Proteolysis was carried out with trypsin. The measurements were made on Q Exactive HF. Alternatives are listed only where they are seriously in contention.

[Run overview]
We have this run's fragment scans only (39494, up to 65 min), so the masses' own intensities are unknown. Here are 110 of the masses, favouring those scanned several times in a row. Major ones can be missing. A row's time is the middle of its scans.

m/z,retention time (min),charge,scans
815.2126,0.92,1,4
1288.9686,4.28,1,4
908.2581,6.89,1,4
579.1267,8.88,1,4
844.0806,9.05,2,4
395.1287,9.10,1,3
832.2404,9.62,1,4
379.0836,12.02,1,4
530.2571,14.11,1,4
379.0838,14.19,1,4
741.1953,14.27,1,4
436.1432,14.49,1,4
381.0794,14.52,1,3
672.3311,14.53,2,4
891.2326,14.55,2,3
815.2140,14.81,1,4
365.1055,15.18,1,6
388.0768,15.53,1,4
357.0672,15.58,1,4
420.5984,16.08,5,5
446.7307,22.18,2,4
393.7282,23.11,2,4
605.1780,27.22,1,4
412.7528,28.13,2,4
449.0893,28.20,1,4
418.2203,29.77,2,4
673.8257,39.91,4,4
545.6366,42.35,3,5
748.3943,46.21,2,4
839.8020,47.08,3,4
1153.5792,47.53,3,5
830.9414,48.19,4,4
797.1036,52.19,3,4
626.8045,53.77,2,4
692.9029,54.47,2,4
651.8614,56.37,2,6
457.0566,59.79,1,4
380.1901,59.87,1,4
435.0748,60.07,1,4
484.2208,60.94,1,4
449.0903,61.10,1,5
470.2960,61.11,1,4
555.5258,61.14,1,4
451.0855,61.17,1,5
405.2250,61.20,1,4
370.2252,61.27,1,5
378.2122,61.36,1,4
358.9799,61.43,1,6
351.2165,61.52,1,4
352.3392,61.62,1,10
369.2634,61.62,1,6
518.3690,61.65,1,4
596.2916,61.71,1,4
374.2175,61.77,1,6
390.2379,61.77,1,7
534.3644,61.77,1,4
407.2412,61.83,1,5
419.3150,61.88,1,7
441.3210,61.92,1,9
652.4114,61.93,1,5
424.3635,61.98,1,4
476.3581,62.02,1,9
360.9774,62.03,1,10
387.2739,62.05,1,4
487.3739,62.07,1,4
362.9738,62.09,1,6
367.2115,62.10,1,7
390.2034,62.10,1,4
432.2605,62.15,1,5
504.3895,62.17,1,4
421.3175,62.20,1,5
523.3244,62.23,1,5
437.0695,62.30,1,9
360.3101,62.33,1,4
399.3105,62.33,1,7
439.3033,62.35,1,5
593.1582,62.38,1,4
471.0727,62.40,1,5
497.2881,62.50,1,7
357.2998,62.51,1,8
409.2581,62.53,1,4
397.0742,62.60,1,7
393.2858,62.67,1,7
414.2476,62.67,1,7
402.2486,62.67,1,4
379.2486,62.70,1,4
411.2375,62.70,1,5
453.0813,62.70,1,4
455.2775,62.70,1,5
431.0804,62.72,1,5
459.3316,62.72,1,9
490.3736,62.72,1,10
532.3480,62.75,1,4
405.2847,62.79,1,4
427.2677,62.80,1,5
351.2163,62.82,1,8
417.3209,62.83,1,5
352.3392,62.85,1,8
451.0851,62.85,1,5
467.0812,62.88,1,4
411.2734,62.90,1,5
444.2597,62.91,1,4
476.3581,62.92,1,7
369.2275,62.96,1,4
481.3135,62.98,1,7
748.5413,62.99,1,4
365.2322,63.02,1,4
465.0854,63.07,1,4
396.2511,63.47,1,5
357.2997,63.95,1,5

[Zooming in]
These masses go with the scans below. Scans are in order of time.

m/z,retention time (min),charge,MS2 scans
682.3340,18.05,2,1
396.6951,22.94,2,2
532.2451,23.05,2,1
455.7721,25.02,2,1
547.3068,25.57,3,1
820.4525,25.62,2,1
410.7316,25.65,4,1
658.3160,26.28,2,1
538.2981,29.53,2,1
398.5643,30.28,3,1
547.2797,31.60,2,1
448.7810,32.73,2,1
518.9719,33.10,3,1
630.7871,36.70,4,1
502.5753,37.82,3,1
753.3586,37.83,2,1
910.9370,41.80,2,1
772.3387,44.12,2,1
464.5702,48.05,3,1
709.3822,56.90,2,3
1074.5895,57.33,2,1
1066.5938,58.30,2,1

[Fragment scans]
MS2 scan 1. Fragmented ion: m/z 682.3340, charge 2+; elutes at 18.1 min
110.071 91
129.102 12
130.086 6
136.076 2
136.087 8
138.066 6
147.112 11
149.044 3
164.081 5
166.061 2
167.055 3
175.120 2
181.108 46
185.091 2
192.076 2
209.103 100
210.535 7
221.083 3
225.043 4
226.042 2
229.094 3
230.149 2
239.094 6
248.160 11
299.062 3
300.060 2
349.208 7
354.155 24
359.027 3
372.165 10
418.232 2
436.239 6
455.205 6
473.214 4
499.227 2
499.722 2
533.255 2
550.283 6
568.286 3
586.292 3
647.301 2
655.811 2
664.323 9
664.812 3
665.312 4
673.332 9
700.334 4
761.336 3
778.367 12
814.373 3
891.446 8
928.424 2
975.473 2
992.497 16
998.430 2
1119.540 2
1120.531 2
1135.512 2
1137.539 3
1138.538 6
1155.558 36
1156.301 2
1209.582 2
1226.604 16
Ion assignments: 147.112: y1 | 248.160: y2 | 349.208: y3 | 436.239: y4 | 550.283: y5 | 664.323: y6 | 778.367: y7 | 891.446: y8 | 992.497: y9 | 1155.558: y10 | 1226.604: y11 | 209.103: b2 | 372.165: b3 | 473.214: b4 | 586.292: b5 | 700.334: b6 | 814.373: b7 | 928.424: b8 | 129.102: y1-18 | 130.086: y1-17 | 230.149: y2-18 | 418.232: y4-18 | 533.255: y5-17 | 647.301: y6-17 | 761.336: y7-17 | 975.473: y9-17 | 1137.539: y10-18 | 1138.538: y10-17 | 1209.582: y11-17 | 354.155: b3-18 | 455.205: b4-18 | 568.286: b5-18 | 998.430: b9-17 | 499.227: b9-18(2+) | 499.722: b9-17(2+) | 181.108: a2 | 673.332: precursor-18(2+) | 229.094: int NN | 110.071: imm H | 136.076: imm Y
Proposed peptide: HAYTLNNNSTTK 0.99

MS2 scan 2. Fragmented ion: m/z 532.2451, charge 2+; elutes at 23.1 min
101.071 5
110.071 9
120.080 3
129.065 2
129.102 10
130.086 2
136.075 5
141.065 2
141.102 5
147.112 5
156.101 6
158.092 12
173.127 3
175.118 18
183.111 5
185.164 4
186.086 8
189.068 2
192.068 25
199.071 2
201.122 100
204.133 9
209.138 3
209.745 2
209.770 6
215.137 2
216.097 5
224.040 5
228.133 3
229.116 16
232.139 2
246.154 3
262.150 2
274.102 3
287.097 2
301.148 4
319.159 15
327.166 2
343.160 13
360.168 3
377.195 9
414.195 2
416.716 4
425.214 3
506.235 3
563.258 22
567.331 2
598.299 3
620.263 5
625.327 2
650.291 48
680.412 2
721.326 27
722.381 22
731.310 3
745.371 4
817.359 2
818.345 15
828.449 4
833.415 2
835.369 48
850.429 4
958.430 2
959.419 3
Ion assignments: 175.118: y1 | 246.154: y2 | 377.195: y3 | 506.235: y4 | 563.258: y5 | 650.291: y6 | 721.326: y7 | 835.369: y8 | 229.116: b2 | 343.160: b3 | 414.195: b4 | 158.092: y1-17 | 360.168: y3-17 | 817.359: y8-18 | 201.122: a2 | 186.086: int NA | 216.097: int ASG | 228.133: int IN | 274.102: int SGE
Proposed peptide: DINASGEMAR 0.99

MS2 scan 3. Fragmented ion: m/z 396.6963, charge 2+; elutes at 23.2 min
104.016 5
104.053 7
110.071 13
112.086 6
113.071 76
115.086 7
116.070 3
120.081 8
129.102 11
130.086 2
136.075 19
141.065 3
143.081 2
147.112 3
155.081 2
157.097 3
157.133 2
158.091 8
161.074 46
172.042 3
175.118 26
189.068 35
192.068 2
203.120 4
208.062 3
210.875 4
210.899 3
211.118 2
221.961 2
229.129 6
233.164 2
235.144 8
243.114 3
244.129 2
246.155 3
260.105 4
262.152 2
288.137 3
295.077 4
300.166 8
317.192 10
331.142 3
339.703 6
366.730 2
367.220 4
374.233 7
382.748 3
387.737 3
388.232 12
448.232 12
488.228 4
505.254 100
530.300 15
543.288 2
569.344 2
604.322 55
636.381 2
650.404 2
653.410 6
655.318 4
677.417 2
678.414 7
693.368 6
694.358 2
Ion assignments: 175.118: y1 | 246.155: y2 | 317.192: y3 | 448.232: y4 | 505.254: y5 | 604.322: y6 | 189.068: b2 | 288.137: b3 | 158.091: y1-17 | 229.129: y2-17 | 300.166: y3-17 | 488.228: y5-17 | 161.074: a2 | 115.086: int AA-28 | 129.102: int VG-28 | 143.081: int AA | 157.097: int VG | 260.105: int GMA | 331.142: int GMAA | 104.053: imm M | 112.086: imm R-17
Proposed peptide: GMVGMAAR 0.99

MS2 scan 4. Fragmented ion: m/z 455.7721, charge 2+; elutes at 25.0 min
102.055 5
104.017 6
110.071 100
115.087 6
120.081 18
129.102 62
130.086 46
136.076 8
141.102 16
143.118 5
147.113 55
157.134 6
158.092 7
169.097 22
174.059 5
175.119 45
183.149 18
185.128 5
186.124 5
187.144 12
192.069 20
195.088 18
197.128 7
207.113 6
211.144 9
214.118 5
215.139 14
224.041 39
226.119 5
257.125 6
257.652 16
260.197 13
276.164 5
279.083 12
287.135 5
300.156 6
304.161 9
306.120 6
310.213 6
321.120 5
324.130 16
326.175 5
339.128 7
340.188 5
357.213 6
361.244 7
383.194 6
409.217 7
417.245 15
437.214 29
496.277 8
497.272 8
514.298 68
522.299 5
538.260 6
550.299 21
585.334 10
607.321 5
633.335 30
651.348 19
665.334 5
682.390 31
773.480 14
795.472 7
Ion assignments: 147.113: y1 | 260.197: y2 | 361.244: y3 | 773.480: y7 | 195.088: b2 | 324.130: b3 | 437.214: b4 | 550.299: b5 | 651.348: b6 | 326.175: b6(2+) | 129.102: y1-18 | 130.086: y1-17 | 306.120: b3-18 | 633.335: b6-18 | 409.217: a4 | 300.156: int GEI | 102.055: imm E | 110.071: imm H
Proposed peptide: HGEILTIK 0.99

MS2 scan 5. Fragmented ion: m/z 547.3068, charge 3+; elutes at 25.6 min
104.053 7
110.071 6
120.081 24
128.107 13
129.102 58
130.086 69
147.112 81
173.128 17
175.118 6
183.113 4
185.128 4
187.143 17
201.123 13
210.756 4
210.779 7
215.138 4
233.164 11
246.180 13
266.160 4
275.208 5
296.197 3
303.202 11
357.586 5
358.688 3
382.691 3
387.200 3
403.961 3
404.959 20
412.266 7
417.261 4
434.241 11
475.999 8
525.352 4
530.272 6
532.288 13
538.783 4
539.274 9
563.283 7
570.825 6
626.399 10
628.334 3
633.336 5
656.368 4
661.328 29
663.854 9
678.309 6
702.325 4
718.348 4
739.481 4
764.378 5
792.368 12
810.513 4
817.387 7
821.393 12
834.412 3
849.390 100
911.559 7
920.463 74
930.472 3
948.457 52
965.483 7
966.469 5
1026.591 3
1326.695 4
Ion assignments: 147.112: y1 | 275.208: y2 | 412.266: y3 | 525.352: y4 | 626.399: y5 | 739.481: y6 | 810.513: y7 | 911.559: y8 | 1026.591: y9 | 570.825: y10(2+) | 628.334: y11(2+) | 1326.695: y12 | 663.854: y12(2+) | 201.123: b2 | 129.102: y1-18 | 130.086: y1-17 | 183.113: b2-18 | 296.197: b3-18 | 173.128: a2 | 110.071: imm H
Proposed peptide: VTIADNDTALTLHKK 0.99
Looks chimeric with: FLRDEMGVK, 2+, precursor 547.79. Ions: 246.180: y2 | 303.202: y3 | 417.261: b3 | 434.241: y4 | 532.288: b4 | 563.283: y5 | 661.328: b5 | 678.309: y6 | 792.368: b6 | 834.412: y7 | 849.390: b7 | 948.457: b8

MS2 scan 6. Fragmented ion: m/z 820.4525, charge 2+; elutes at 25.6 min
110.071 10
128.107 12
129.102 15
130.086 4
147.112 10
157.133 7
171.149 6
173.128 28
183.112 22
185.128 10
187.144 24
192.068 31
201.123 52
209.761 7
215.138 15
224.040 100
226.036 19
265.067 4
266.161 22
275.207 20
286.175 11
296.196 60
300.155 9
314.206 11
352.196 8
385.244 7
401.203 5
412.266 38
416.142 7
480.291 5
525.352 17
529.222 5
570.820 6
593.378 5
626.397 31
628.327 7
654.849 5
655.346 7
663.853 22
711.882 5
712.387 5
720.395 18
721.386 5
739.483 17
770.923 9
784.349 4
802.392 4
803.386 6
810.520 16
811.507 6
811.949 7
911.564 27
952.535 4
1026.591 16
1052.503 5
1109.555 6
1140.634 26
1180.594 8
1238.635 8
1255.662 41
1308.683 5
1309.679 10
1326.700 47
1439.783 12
The same neutral mass as scan 5, in a different charge state and at about the same time. Recurring here: that scan's y5, y6, y7, y8, y9, y10(2+), y12 and y12(2+).
Ion assignments: 147.112: y1 | 275.207: y2 | 412.266: y3 | 525.352: y4 | 626.397: y5 | 739.483: y6 | 810.520: y7 | 911.564: y8 | 1026.591: y9 | 1140.634: y10 | 570.820: y10(2+) | 1255.662: y11 | 1326.700: y12 | 663.853: y12(2+) | 1439.783: y13 | 720.395: y13(2+) | 770.923: y14(2+) | 201.123: b2 | 314.206: b3 | 385.244: b4 | 129.102: y1-18 | 130.086: y1-17 | 1238.635: y11-17 | 1308.683: y12-18 | 1309.679: y12-17 | 654.849: y12-18(2+) | 655.346: y12-17(2+) | 711.882: y13-17(2+) | 183.112: b2-18 | 296.196: b3-18 | 173.128: a2 | 157.133: int IA-28 | 185.128: int IA | 187.144: int TI-28 | 215.138: int TI | 266.161: int HK | 286.175: int TIA | 300.155: int IAD | 352.196: int TLH | 401.203: int TIAD | 416.142: int ADND | 480.291: int TLHK | 110.071: imm H | 712.387: y13-17(2+) isotope
Proposed peptide: VTIADNDTALTLHKK 0.99

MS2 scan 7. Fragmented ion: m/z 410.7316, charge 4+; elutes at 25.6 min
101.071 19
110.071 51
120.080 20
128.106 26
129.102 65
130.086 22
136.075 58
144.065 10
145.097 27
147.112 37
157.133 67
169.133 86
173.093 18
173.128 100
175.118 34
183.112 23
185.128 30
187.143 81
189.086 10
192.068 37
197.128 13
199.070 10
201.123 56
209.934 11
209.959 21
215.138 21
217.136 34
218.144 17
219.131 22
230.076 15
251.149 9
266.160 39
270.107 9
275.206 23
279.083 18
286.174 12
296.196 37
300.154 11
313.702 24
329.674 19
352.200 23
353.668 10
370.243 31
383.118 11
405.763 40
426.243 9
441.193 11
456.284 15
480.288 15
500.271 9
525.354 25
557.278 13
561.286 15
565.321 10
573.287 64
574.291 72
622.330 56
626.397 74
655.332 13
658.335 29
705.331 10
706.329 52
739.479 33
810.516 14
The same neutral mass as scan 5, in a different charge state and at about the same time. Shared peaks include scan 5's b2, y1, y2, y4, y5, y6 and y7.
Ion assignments: 147.112: y1 | 275.206: y2 | 525.354: y4 | 626.397: y5 | 313.702: y5(2+) | 739.479: y6 | 370.243: y6(2+) | 810.516: y7 | 405.763: y7(2+) | 456.284: y8(2+) | 201.123: b2 | 500.271: b5 | 129.102: y1-18 | 130.086: y1-17 | 655.332: y12-17(2+) | 183.112: b2-18 | 296.196: b3-18 | 173.128: a2 | 286.174: int TIA | 300.154: int IAD | 480.288: int TLHK | 110.071: imm H
Proposed peptide: VTIADNDTALTLHKK 0.99

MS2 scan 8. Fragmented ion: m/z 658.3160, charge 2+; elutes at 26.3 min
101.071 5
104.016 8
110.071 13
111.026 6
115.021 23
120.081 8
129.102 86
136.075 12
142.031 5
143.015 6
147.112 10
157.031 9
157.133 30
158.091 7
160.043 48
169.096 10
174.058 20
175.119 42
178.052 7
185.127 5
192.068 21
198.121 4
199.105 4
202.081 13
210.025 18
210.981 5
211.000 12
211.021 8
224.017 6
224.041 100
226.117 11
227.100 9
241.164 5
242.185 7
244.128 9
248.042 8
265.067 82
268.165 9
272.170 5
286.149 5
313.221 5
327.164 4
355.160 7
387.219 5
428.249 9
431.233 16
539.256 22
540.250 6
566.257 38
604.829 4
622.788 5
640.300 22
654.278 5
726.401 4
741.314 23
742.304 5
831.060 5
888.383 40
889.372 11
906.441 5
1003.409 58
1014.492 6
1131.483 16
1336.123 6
Ion assignments: 175.119: y1 | 539.256: y4 | 654.278: y5 | 741.314: y6 | 888.383: y7 | 1003.409: y8 | 566.257: y9(2+) | 185.127: b2 | 313.221: b3 | 428.249: b4 | 158.091: y1-17 | 157.133: a2 | 120.081: imm F | 136.075: imm Y
Proposed peptide: ALKDFSDSYNR 0.99

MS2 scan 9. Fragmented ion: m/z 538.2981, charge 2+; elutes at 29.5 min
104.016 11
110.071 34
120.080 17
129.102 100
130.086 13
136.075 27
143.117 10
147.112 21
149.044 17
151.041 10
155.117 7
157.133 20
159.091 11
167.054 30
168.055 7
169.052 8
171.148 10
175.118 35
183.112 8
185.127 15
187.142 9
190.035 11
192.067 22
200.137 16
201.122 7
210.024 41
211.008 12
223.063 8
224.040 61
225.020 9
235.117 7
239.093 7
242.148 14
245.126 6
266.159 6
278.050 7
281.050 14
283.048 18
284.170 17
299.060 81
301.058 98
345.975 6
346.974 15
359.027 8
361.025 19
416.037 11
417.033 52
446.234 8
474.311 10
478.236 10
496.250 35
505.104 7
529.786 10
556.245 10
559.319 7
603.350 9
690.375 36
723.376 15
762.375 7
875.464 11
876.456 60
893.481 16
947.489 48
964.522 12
Ion assignments: 175.118: y1 | 603.350: y5 | 690.375: y6 | 876.456: y7 | 947.489: y8 | 200.137: b2 | 245.126: y2-17 | 183.112: b2-17 | 529.786: precursor-17(2+) | 159.091: imm W
Proposed peptide: KAWSEVLSR 0.99

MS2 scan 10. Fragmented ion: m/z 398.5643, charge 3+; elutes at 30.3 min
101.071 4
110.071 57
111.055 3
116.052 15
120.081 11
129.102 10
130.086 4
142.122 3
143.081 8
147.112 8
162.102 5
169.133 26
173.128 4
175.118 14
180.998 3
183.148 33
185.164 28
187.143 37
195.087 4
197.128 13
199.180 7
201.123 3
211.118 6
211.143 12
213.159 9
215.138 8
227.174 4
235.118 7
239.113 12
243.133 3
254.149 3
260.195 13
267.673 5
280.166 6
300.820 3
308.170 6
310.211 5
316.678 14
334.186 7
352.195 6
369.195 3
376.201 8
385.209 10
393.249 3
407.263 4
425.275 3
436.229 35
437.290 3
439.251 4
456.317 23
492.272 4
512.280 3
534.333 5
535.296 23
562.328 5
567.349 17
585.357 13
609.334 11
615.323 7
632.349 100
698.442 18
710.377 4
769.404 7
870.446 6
Ion assignments: 175.118: y1 | 436.229: y3 | 535.296: y4 | 632.349: y5 | 316.678: y5(2+) | 769.404: y6 | 385.209: y6(2+) | 870.446: y7 | 492.272: y8(2+) | 211.143: b2 | 425.275: b4 | 562.328: b5 | 615.323: y5-17 | 407.263: b4-18 | 183.148: a2 | 169.133: int PV-28 | 187.143: int LT-28 | 197.128: int PV | 199.180: int IL-28 | 211.118: int TH-28 | 215.138: int LT | 227.174: int IL | 235.118: int HP | 239.113: int TH | 334.186: int HPV | 352.195: int LTH | 110.071: imm H | 120.081: imm F
Proposed peptide: PILTHPVFNR 0.99

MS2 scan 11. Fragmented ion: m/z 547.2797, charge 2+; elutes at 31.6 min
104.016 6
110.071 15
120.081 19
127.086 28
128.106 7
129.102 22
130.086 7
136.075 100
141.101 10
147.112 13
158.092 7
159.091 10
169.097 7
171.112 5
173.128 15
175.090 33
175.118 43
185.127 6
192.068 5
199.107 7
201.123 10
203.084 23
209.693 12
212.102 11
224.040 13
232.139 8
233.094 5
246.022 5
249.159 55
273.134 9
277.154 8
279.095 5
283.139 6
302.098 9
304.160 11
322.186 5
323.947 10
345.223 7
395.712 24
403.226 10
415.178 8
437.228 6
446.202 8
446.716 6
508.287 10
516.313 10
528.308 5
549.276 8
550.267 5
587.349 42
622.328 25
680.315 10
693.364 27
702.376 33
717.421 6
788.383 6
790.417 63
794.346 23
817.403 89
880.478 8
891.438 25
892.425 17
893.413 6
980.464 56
Ion assignments: 175.118: y1 | 304.160: y2 | 403.226: y3 | 516.313: y4 | 587.349: y5 | 702.376: y6 | 817.403: y7 | 980.464: y8 | 277.154: b2 | 158.092: y1-17 | 249.159: a2 | 185.127: int AL | 279.095: int YD | 302.098: int DDA | 415.178: int DDAL | 136.075: imm Y
Proposed peptide: IYDDALVER 0.99

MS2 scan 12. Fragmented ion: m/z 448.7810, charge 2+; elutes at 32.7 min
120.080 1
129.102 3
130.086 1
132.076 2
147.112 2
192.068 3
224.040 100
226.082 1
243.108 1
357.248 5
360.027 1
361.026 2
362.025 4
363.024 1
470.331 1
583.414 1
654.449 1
Ion assignments: 147.112: y1 | 357.248: y3 | 470.331: y4 | 583.414: y5 | 654.449: y6 | 243.108: b2 | 129.102: y1-18 | 130.086: y1-17 | 226.082: b2-17
Proposed peptide: NQAILPLK 0.90

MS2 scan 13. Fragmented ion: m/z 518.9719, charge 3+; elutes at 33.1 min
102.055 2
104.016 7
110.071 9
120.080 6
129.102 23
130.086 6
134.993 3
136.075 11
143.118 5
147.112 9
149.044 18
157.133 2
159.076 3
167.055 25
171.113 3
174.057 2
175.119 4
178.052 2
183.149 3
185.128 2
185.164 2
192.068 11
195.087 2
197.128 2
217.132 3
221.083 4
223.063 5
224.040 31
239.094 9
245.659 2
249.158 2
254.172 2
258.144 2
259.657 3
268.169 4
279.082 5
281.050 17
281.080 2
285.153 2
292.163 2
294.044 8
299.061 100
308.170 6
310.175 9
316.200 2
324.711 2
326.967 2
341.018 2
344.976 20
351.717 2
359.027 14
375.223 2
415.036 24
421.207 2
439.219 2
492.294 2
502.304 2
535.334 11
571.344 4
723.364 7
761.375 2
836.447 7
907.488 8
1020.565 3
Ion assignments: 147.112: y1 | 310.175: y2 | 439.219: y3 | 723.364: y6 | 836.447: y7 | 907.488: y8 | 1020.565: y9 | 535.334: b5 | 268.169: b5(2+) | 324.711: b6(2+) | 502.304: b10(2+) | 129.102: y1-18 | 130.086: y1-17 | 292.163: y2-18 | 421.207: y3-18 | 259.657: b5-17(2+) | 316.200: b6-17(2+) | 351.717: b7-17(2+) | 102.055: imm E | 110.071: imm H | 136.075: imm Y
Proposed peptide: KVIGHLALGNLEYK 0.99

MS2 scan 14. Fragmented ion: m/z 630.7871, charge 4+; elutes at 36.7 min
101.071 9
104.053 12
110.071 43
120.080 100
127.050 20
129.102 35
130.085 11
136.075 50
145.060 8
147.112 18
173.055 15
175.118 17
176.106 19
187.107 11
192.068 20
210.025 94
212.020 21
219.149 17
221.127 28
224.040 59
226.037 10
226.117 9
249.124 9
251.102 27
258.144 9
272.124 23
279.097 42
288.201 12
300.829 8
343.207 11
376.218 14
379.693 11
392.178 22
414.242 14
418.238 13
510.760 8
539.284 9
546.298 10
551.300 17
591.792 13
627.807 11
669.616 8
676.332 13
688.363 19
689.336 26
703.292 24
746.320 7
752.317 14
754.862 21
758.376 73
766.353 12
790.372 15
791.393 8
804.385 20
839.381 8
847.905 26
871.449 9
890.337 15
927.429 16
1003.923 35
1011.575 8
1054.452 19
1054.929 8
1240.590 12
Ion assignments: 175.118: y1 | 343.207: y3 | 414.242: y4 | 551.300: y5 | 688.363: y6 | 591.792: y10(2+) | 766.353: y13(2+) | 890.337: b9 | 104.053: imm M | 110.071: imm H | 136.075: imm Y
Proposed peptide: EHSGAYGMGVDYAYTMVHHAPAR 0.90

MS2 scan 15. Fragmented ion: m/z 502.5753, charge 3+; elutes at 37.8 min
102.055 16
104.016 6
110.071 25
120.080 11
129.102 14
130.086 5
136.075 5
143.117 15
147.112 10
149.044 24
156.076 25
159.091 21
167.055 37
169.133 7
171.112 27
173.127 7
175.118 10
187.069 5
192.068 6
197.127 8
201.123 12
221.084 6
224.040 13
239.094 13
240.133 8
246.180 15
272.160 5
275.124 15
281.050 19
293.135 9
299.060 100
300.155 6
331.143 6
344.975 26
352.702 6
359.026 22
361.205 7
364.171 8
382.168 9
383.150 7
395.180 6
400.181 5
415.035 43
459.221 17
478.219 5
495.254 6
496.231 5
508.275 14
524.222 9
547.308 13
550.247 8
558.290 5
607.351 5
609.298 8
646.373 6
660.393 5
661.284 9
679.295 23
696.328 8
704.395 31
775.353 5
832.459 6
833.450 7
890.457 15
Ion assignments: 156.076: y1 | 293.135: y2 | 364.171: y3 | 550.247: y4 | 679.295: y5 | 400.181: b4 | 275.124: y2-18 | 661.284: y5-18 | 331.143: y5-18(2+) | 382.168: b4-18 | 383.150: b4-17 | 495.254: b5-18 | 609.298: b6-18 | 696.328: b7-18 | 395.180: int WAH | 524.222: int EWAH | 102.055: imm E | 110.071: imm H | 159.091: imm W
Proposed peptide: QGVDINSIEWAHH 0.99
Looks chimeric with: LGEPVFDVK, 2+, precursor 502.28. Ions: 147.112: y1 | 171.112: b2 | 246.180: y2 | 300.155: b3 | 361.205: y3 | 508.275: y4 | 704.395: y6 | 890.457: y8

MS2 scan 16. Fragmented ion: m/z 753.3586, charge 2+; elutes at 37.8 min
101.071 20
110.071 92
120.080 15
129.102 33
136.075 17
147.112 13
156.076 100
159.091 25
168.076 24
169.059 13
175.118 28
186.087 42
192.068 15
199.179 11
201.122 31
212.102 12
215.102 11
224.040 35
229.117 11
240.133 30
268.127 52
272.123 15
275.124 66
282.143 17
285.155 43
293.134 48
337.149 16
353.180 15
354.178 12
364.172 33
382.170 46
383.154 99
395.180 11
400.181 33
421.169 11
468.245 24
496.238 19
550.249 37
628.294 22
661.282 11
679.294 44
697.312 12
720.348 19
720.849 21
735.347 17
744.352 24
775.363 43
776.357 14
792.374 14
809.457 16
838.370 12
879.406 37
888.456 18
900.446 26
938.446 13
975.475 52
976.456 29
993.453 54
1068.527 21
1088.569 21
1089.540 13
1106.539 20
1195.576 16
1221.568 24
The same neutral mass as scan 15, at another charge and at about the same time. Shared peaks include that scan's b4, y1, y2, y3, y4 and y5.
Ion assignments: 156.076: y1 | 293.134: y2 | 364.172: y3 | 550.249: y4 | 679.294: y5 | 792.374: y6 | 879.406: y7 | 993.453: y8 | 1106.539: y9 | 1221.568: y10 | 186.087: b2 | 285.155: b3 | 400.181: b4 | 275.124: y2-18 | 661.282: y5-18 | 168.076: b2-18 | 169.059: b2-17 | 268.127: b3-17 | 382.170: b4-18 | 383.154: b4-17 | 496.238: b5-17 | 697.312: b7-17 | 938.446: b9-18 | 1195.576: b11-18 | 101.071: a1 | 744.352: precursor-18(2+) | 201.122: int SI | 215.102: int VD | 229.117: int DI | 272.123: int GVD | 395.180: int WAH | 110.071: imm H | 159.091: imm W
Proposed peptide: QGVDINSIEWAHH 0.99
Looks chimeric with: TGTGTLSIFGHQMR, 2+, precursor 753.38. Ions: 175.118: y1 | 628.294: y5 | 775.363: y6 | 975.475: y8 | 1088.569: y9

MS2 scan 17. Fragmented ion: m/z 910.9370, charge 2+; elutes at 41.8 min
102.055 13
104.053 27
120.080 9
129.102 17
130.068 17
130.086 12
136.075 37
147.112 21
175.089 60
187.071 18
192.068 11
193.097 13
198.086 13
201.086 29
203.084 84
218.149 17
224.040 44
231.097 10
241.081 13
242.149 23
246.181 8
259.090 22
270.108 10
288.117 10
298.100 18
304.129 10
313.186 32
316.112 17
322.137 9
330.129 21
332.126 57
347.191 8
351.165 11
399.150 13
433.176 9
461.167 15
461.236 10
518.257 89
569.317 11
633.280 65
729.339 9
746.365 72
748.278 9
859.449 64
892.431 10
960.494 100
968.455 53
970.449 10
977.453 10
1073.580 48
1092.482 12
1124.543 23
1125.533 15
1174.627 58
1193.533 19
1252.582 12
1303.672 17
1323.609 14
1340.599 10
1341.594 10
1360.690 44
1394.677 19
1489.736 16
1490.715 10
Ion assignments: 147.112: y1 | 218.149: y2 | 347.191: y3 | 461.236: y4 | 518.257: y5 | 633.280: y6 | 746.365: y7 | 859.449: y8 | 960.494: y9 | 1073.580: y10 | 1174.627: y11 | 1303.672: y12 | 1360.690: y13 | 1489.736: y14 | 203.084: b2 | 332.126: b3 | 461.167: b4 | 748.278: b7 | 129.102: y1-18 | 130.086: y1-17 | 729.339: y7-17 | 175.089: a2 | 304.129: a3 | 433.176: a4 | 187.071: int EG | 201.086: int AE | 231.097: int ET | 241.081: int EE-18 | 259.090: int EE | 270.108: int GET-18 | 288.117: int GET | 298.100: int EEG-18 | 316.112: int EEG | 330.129: int AEE | 102.055: imm E | 104.053: imm M
Proposed peptide: MAEEGETLTLLDGNEAK 0.99

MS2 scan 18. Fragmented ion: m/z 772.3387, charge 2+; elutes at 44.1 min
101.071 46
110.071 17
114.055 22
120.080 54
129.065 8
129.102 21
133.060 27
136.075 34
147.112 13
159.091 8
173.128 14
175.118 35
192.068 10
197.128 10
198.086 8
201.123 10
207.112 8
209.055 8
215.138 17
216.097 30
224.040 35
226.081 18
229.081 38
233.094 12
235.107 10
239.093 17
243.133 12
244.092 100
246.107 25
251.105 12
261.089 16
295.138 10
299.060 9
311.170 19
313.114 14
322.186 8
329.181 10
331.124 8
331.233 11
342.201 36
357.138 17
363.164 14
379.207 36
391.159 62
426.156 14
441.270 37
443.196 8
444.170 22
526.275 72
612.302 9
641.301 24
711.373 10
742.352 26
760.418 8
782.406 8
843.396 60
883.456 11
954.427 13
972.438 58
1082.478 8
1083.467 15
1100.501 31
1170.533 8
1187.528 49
Ion assignments: 175.118: y1 | 322.186: y2 | 379.207: y3 | 526.275: y4 | 641.301: y5 | 742.352: y6 | 843.396: y7 | 972.438: y8 | 1100.501: y9 | 1187.528: y10 | 114.055: b1 | 229.081: b2 | 357.138: b3 | 444.170: b4 | 363.164: y6-17(2+) | 954.427: y8-18 | 1082.478: y9-18 | 1083.467: y9-17 | 426.156: b4-18 | 198.086: int QS-18 | 216.097: int QS | 244.092: int DQ | 313.114: int DQS-18 | 331.124: int DQS | 101.071: imm Q | 120.080: imm F
Proposed peptide: (+42.01)-ADQSQETTDFGFR 0.99

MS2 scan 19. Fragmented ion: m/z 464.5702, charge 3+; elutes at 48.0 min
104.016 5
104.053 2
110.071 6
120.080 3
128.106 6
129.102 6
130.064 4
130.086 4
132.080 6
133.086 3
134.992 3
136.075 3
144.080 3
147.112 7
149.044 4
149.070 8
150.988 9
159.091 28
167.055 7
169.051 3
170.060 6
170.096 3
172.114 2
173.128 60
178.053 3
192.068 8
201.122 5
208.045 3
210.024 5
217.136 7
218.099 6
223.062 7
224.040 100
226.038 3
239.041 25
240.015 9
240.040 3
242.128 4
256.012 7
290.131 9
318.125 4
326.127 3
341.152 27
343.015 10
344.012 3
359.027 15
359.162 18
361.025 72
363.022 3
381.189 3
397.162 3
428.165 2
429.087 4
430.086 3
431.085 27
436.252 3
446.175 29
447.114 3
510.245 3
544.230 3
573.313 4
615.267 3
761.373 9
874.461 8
Ion assignments: 147.112: y1 | 436.252: y4 | 573.313: y5 | 761.373: y7 | 381.189: y7(2+) | 874.461: y8 | 201.122: b2 | 129.102: y1-18 | 130.086: y1-17 | 173.128: a2 | 326.127: int GMH | 397.162: int GMHA | 104.053: imm M | 110.071: imm H | 120.080: imm F | 159.091: imm W
Proposed peptide: SIWMIGMHAFAK 0.99

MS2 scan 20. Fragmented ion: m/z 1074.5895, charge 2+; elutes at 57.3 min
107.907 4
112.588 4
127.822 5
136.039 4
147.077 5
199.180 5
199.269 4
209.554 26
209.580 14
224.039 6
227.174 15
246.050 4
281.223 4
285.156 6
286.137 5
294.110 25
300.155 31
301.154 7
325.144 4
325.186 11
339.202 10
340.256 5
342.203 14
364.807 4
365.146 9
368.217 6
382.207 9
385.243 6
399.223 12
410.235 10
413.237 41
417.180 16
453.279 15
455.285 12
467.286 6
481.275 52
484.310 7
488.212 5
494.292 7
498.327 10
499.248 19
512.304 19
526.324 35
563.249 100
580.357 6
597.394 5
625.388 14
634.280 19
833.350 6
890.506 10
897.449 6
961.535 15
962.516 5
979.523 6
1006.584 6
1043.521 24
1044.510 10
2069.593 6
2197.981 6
Ion assignments: 147.077: y1 | 294.110: y2 | 365.146: y3 | 563.249: y5 | 634.280: y6 | 1043.521: y10 | 300.155: b3 | 413.237: b4 | 526.324: b5 | 625.388: b6 | 1006.584: b10 | 499.248: y5-64 | 385.243: a4 | 498.327: a5 | 597.394: a6 | 199.180: int LL-28 | 227.174: int LL | 285.156: int VQG | 325.186: int PVQ | 339.202: int PIQ | 340.256: int LLL | 342.203: int DLL | 382.207: int PVQG | 410.235: int PIQA | 417.180: int PTAM(+15.99) | 455.285: int DLLL | 481.275: int PVQGV
Proposed peptide: ADLLLVPVQGVPIQAAPTAM(+15.99)Q 0.99

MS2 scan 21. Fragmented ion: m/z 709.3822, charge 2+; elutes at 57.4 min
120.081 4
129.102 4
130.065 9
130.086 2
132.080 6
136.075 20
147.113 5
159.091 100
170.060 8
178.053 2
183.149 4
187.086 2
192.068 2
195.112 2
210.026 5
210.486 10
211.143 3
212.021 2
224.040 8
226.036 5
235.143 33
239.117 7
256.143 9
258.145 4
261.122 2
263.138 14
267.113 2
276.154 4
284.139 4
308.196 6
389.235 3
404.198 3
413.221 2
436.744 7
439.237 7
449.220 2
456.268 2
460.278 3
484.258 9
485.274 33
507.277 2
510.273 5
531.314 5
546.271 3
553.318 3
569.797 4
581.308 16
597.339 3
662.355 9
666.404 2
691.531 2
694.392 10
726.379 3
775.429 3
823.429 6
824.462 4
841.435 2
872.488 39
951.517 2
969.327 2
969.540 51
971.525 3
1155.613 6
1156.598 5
Ion assignments: 147.113: y1 | 276.154: y2 | 389.235: y3 | 460.278: y4 | 531.314: y5 | 662.355: y6 | 775.429: y7 | 872.488: y8 | 436.744: y8(2+) | 969.540: y9 | 485.274: y9(2+) | 1155.613: y10 | 263.138: b2 | 449.220: b3 | 546.271: b4 | 129.102: y1-18 | 130.086: y1-17 | 258.145: y2-18 | 951.517: y9-18 | 569.797: y10-17(2+) | 235.143: a2 | 183.149: int PI-28 | 195.112: int PP | 211.143: int PI | 256.143: int WP-28 | 284.139: int WP | 308.196: int PPI | 413.221: int PIMA | 439.237: int PPIM | 484.258: int PIMAA | 510.273: int PPIMA | 581.308: int PPIMAA | 597.339: int PIMAAI | 136.075: imm Y | 159.091: imm W
Proposed peptide: YVWPPIMAAIEK 0.99

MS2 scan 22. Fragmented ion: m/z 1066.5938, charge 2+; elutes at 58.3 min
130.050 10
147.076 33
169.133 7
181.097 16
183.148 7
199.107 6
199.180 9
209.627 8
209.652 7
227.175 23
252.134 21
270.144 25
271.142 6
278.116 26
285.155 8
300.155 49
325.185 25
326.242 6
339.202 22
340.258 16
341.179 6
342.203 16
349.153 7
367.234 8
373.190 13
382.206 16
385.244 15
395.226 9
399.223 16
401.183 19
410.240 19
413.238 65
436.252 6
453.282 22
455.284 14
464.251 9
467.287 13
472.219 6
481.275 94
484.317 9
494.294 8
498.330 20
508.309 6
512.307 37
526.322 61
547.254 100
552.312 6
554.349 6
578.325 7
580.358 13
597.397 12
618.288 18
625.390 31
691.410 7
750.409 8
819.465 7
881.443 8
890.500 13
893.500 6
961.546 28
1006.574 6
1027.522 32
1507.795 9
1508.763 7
Relative to scan 20, the neutral mass is about 15.99 Da lighter. Recurring here: scan 20's b3, b4, b5, b6 and y1. Shifted by that mass: scan 20's y2 to 278.116, y3 to 349.153, y5 to 547.254, y6 to 618.288, y10 to 1027.522.
Ion assignments: 147.076: y1 | 278.116: y2 | 349.153: y3 | 547.254: y5 | 618.288: y6 | 1027.522: y10 | 1507.795: y15 | 300.155: b3 | 413.238: b4 | 526.322: b5 | 625.390: b6 | 130.050: y1-17 | 395.226: b4-18 | 508.309: b5-18 | 385.244: a4 | 498.330: a5 | 597.397: a6 | 252.134: int APT-18 | 270.144: int APT | 271.142: int QAA | 285.155: int VQG | 325.185: int PVQ | 326.242: int LLV | 339.202: int PIQ | 340.258: int LLL | 341.179: int AAPT | 342.203: int DLL | 367.234: int GVPI | 382.206: int PVQG | 401.183: int PTAM | 410.240: int PIQA | 455.284: int DLLL | 481.275: int PVQGV | 578.325: int PVQGVP
Proposed peptide: ADLLLVPVQGVPIQAAPTAMQ 0.99

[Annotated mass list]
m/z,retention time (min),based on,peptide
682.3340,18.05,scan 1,HAYTLNNNSTTK
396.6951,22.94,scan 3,GMVGMAAR
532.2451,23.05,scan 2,DINASGEMAR
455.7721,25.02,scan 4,HGEILTIK
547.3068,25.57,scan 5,VTIADNDTALTLHKK
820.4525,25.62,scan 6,VTIADNDTALTLHKK
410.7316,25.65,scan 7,VTIADNDTALTLHKK
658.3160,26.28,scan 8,ALKDFSDSYNR
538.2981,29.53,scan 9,KAWSEVLSR
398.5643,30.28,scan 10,PILTHPVFNR
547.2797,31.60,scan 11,IYDDALVER
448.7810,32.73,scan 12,NQAILPLK
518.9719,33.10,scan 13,KVIGHLALGNLEYK
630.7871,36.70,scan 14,EHSGAYGMGVDYAYTMVHHAPAR
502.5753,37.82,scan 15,QGVDINSIEWAHH
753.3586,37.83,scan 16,QGVDINSIEWAHH
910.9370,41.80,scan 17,MAEEGETLTLLDGNEAK
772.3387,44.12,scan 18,(+42.01)-ADQSQETTDFGFR
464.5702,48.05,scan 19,SIWMIGMHAFAK
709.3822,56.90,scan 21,YVWPPIMAAIEK
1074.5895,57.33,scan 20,ADLLLVPVQGVPIQAAPTAM(+15.99)Q
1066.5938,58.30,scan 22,ADLLLVPVQGVPIQAAPTAMQ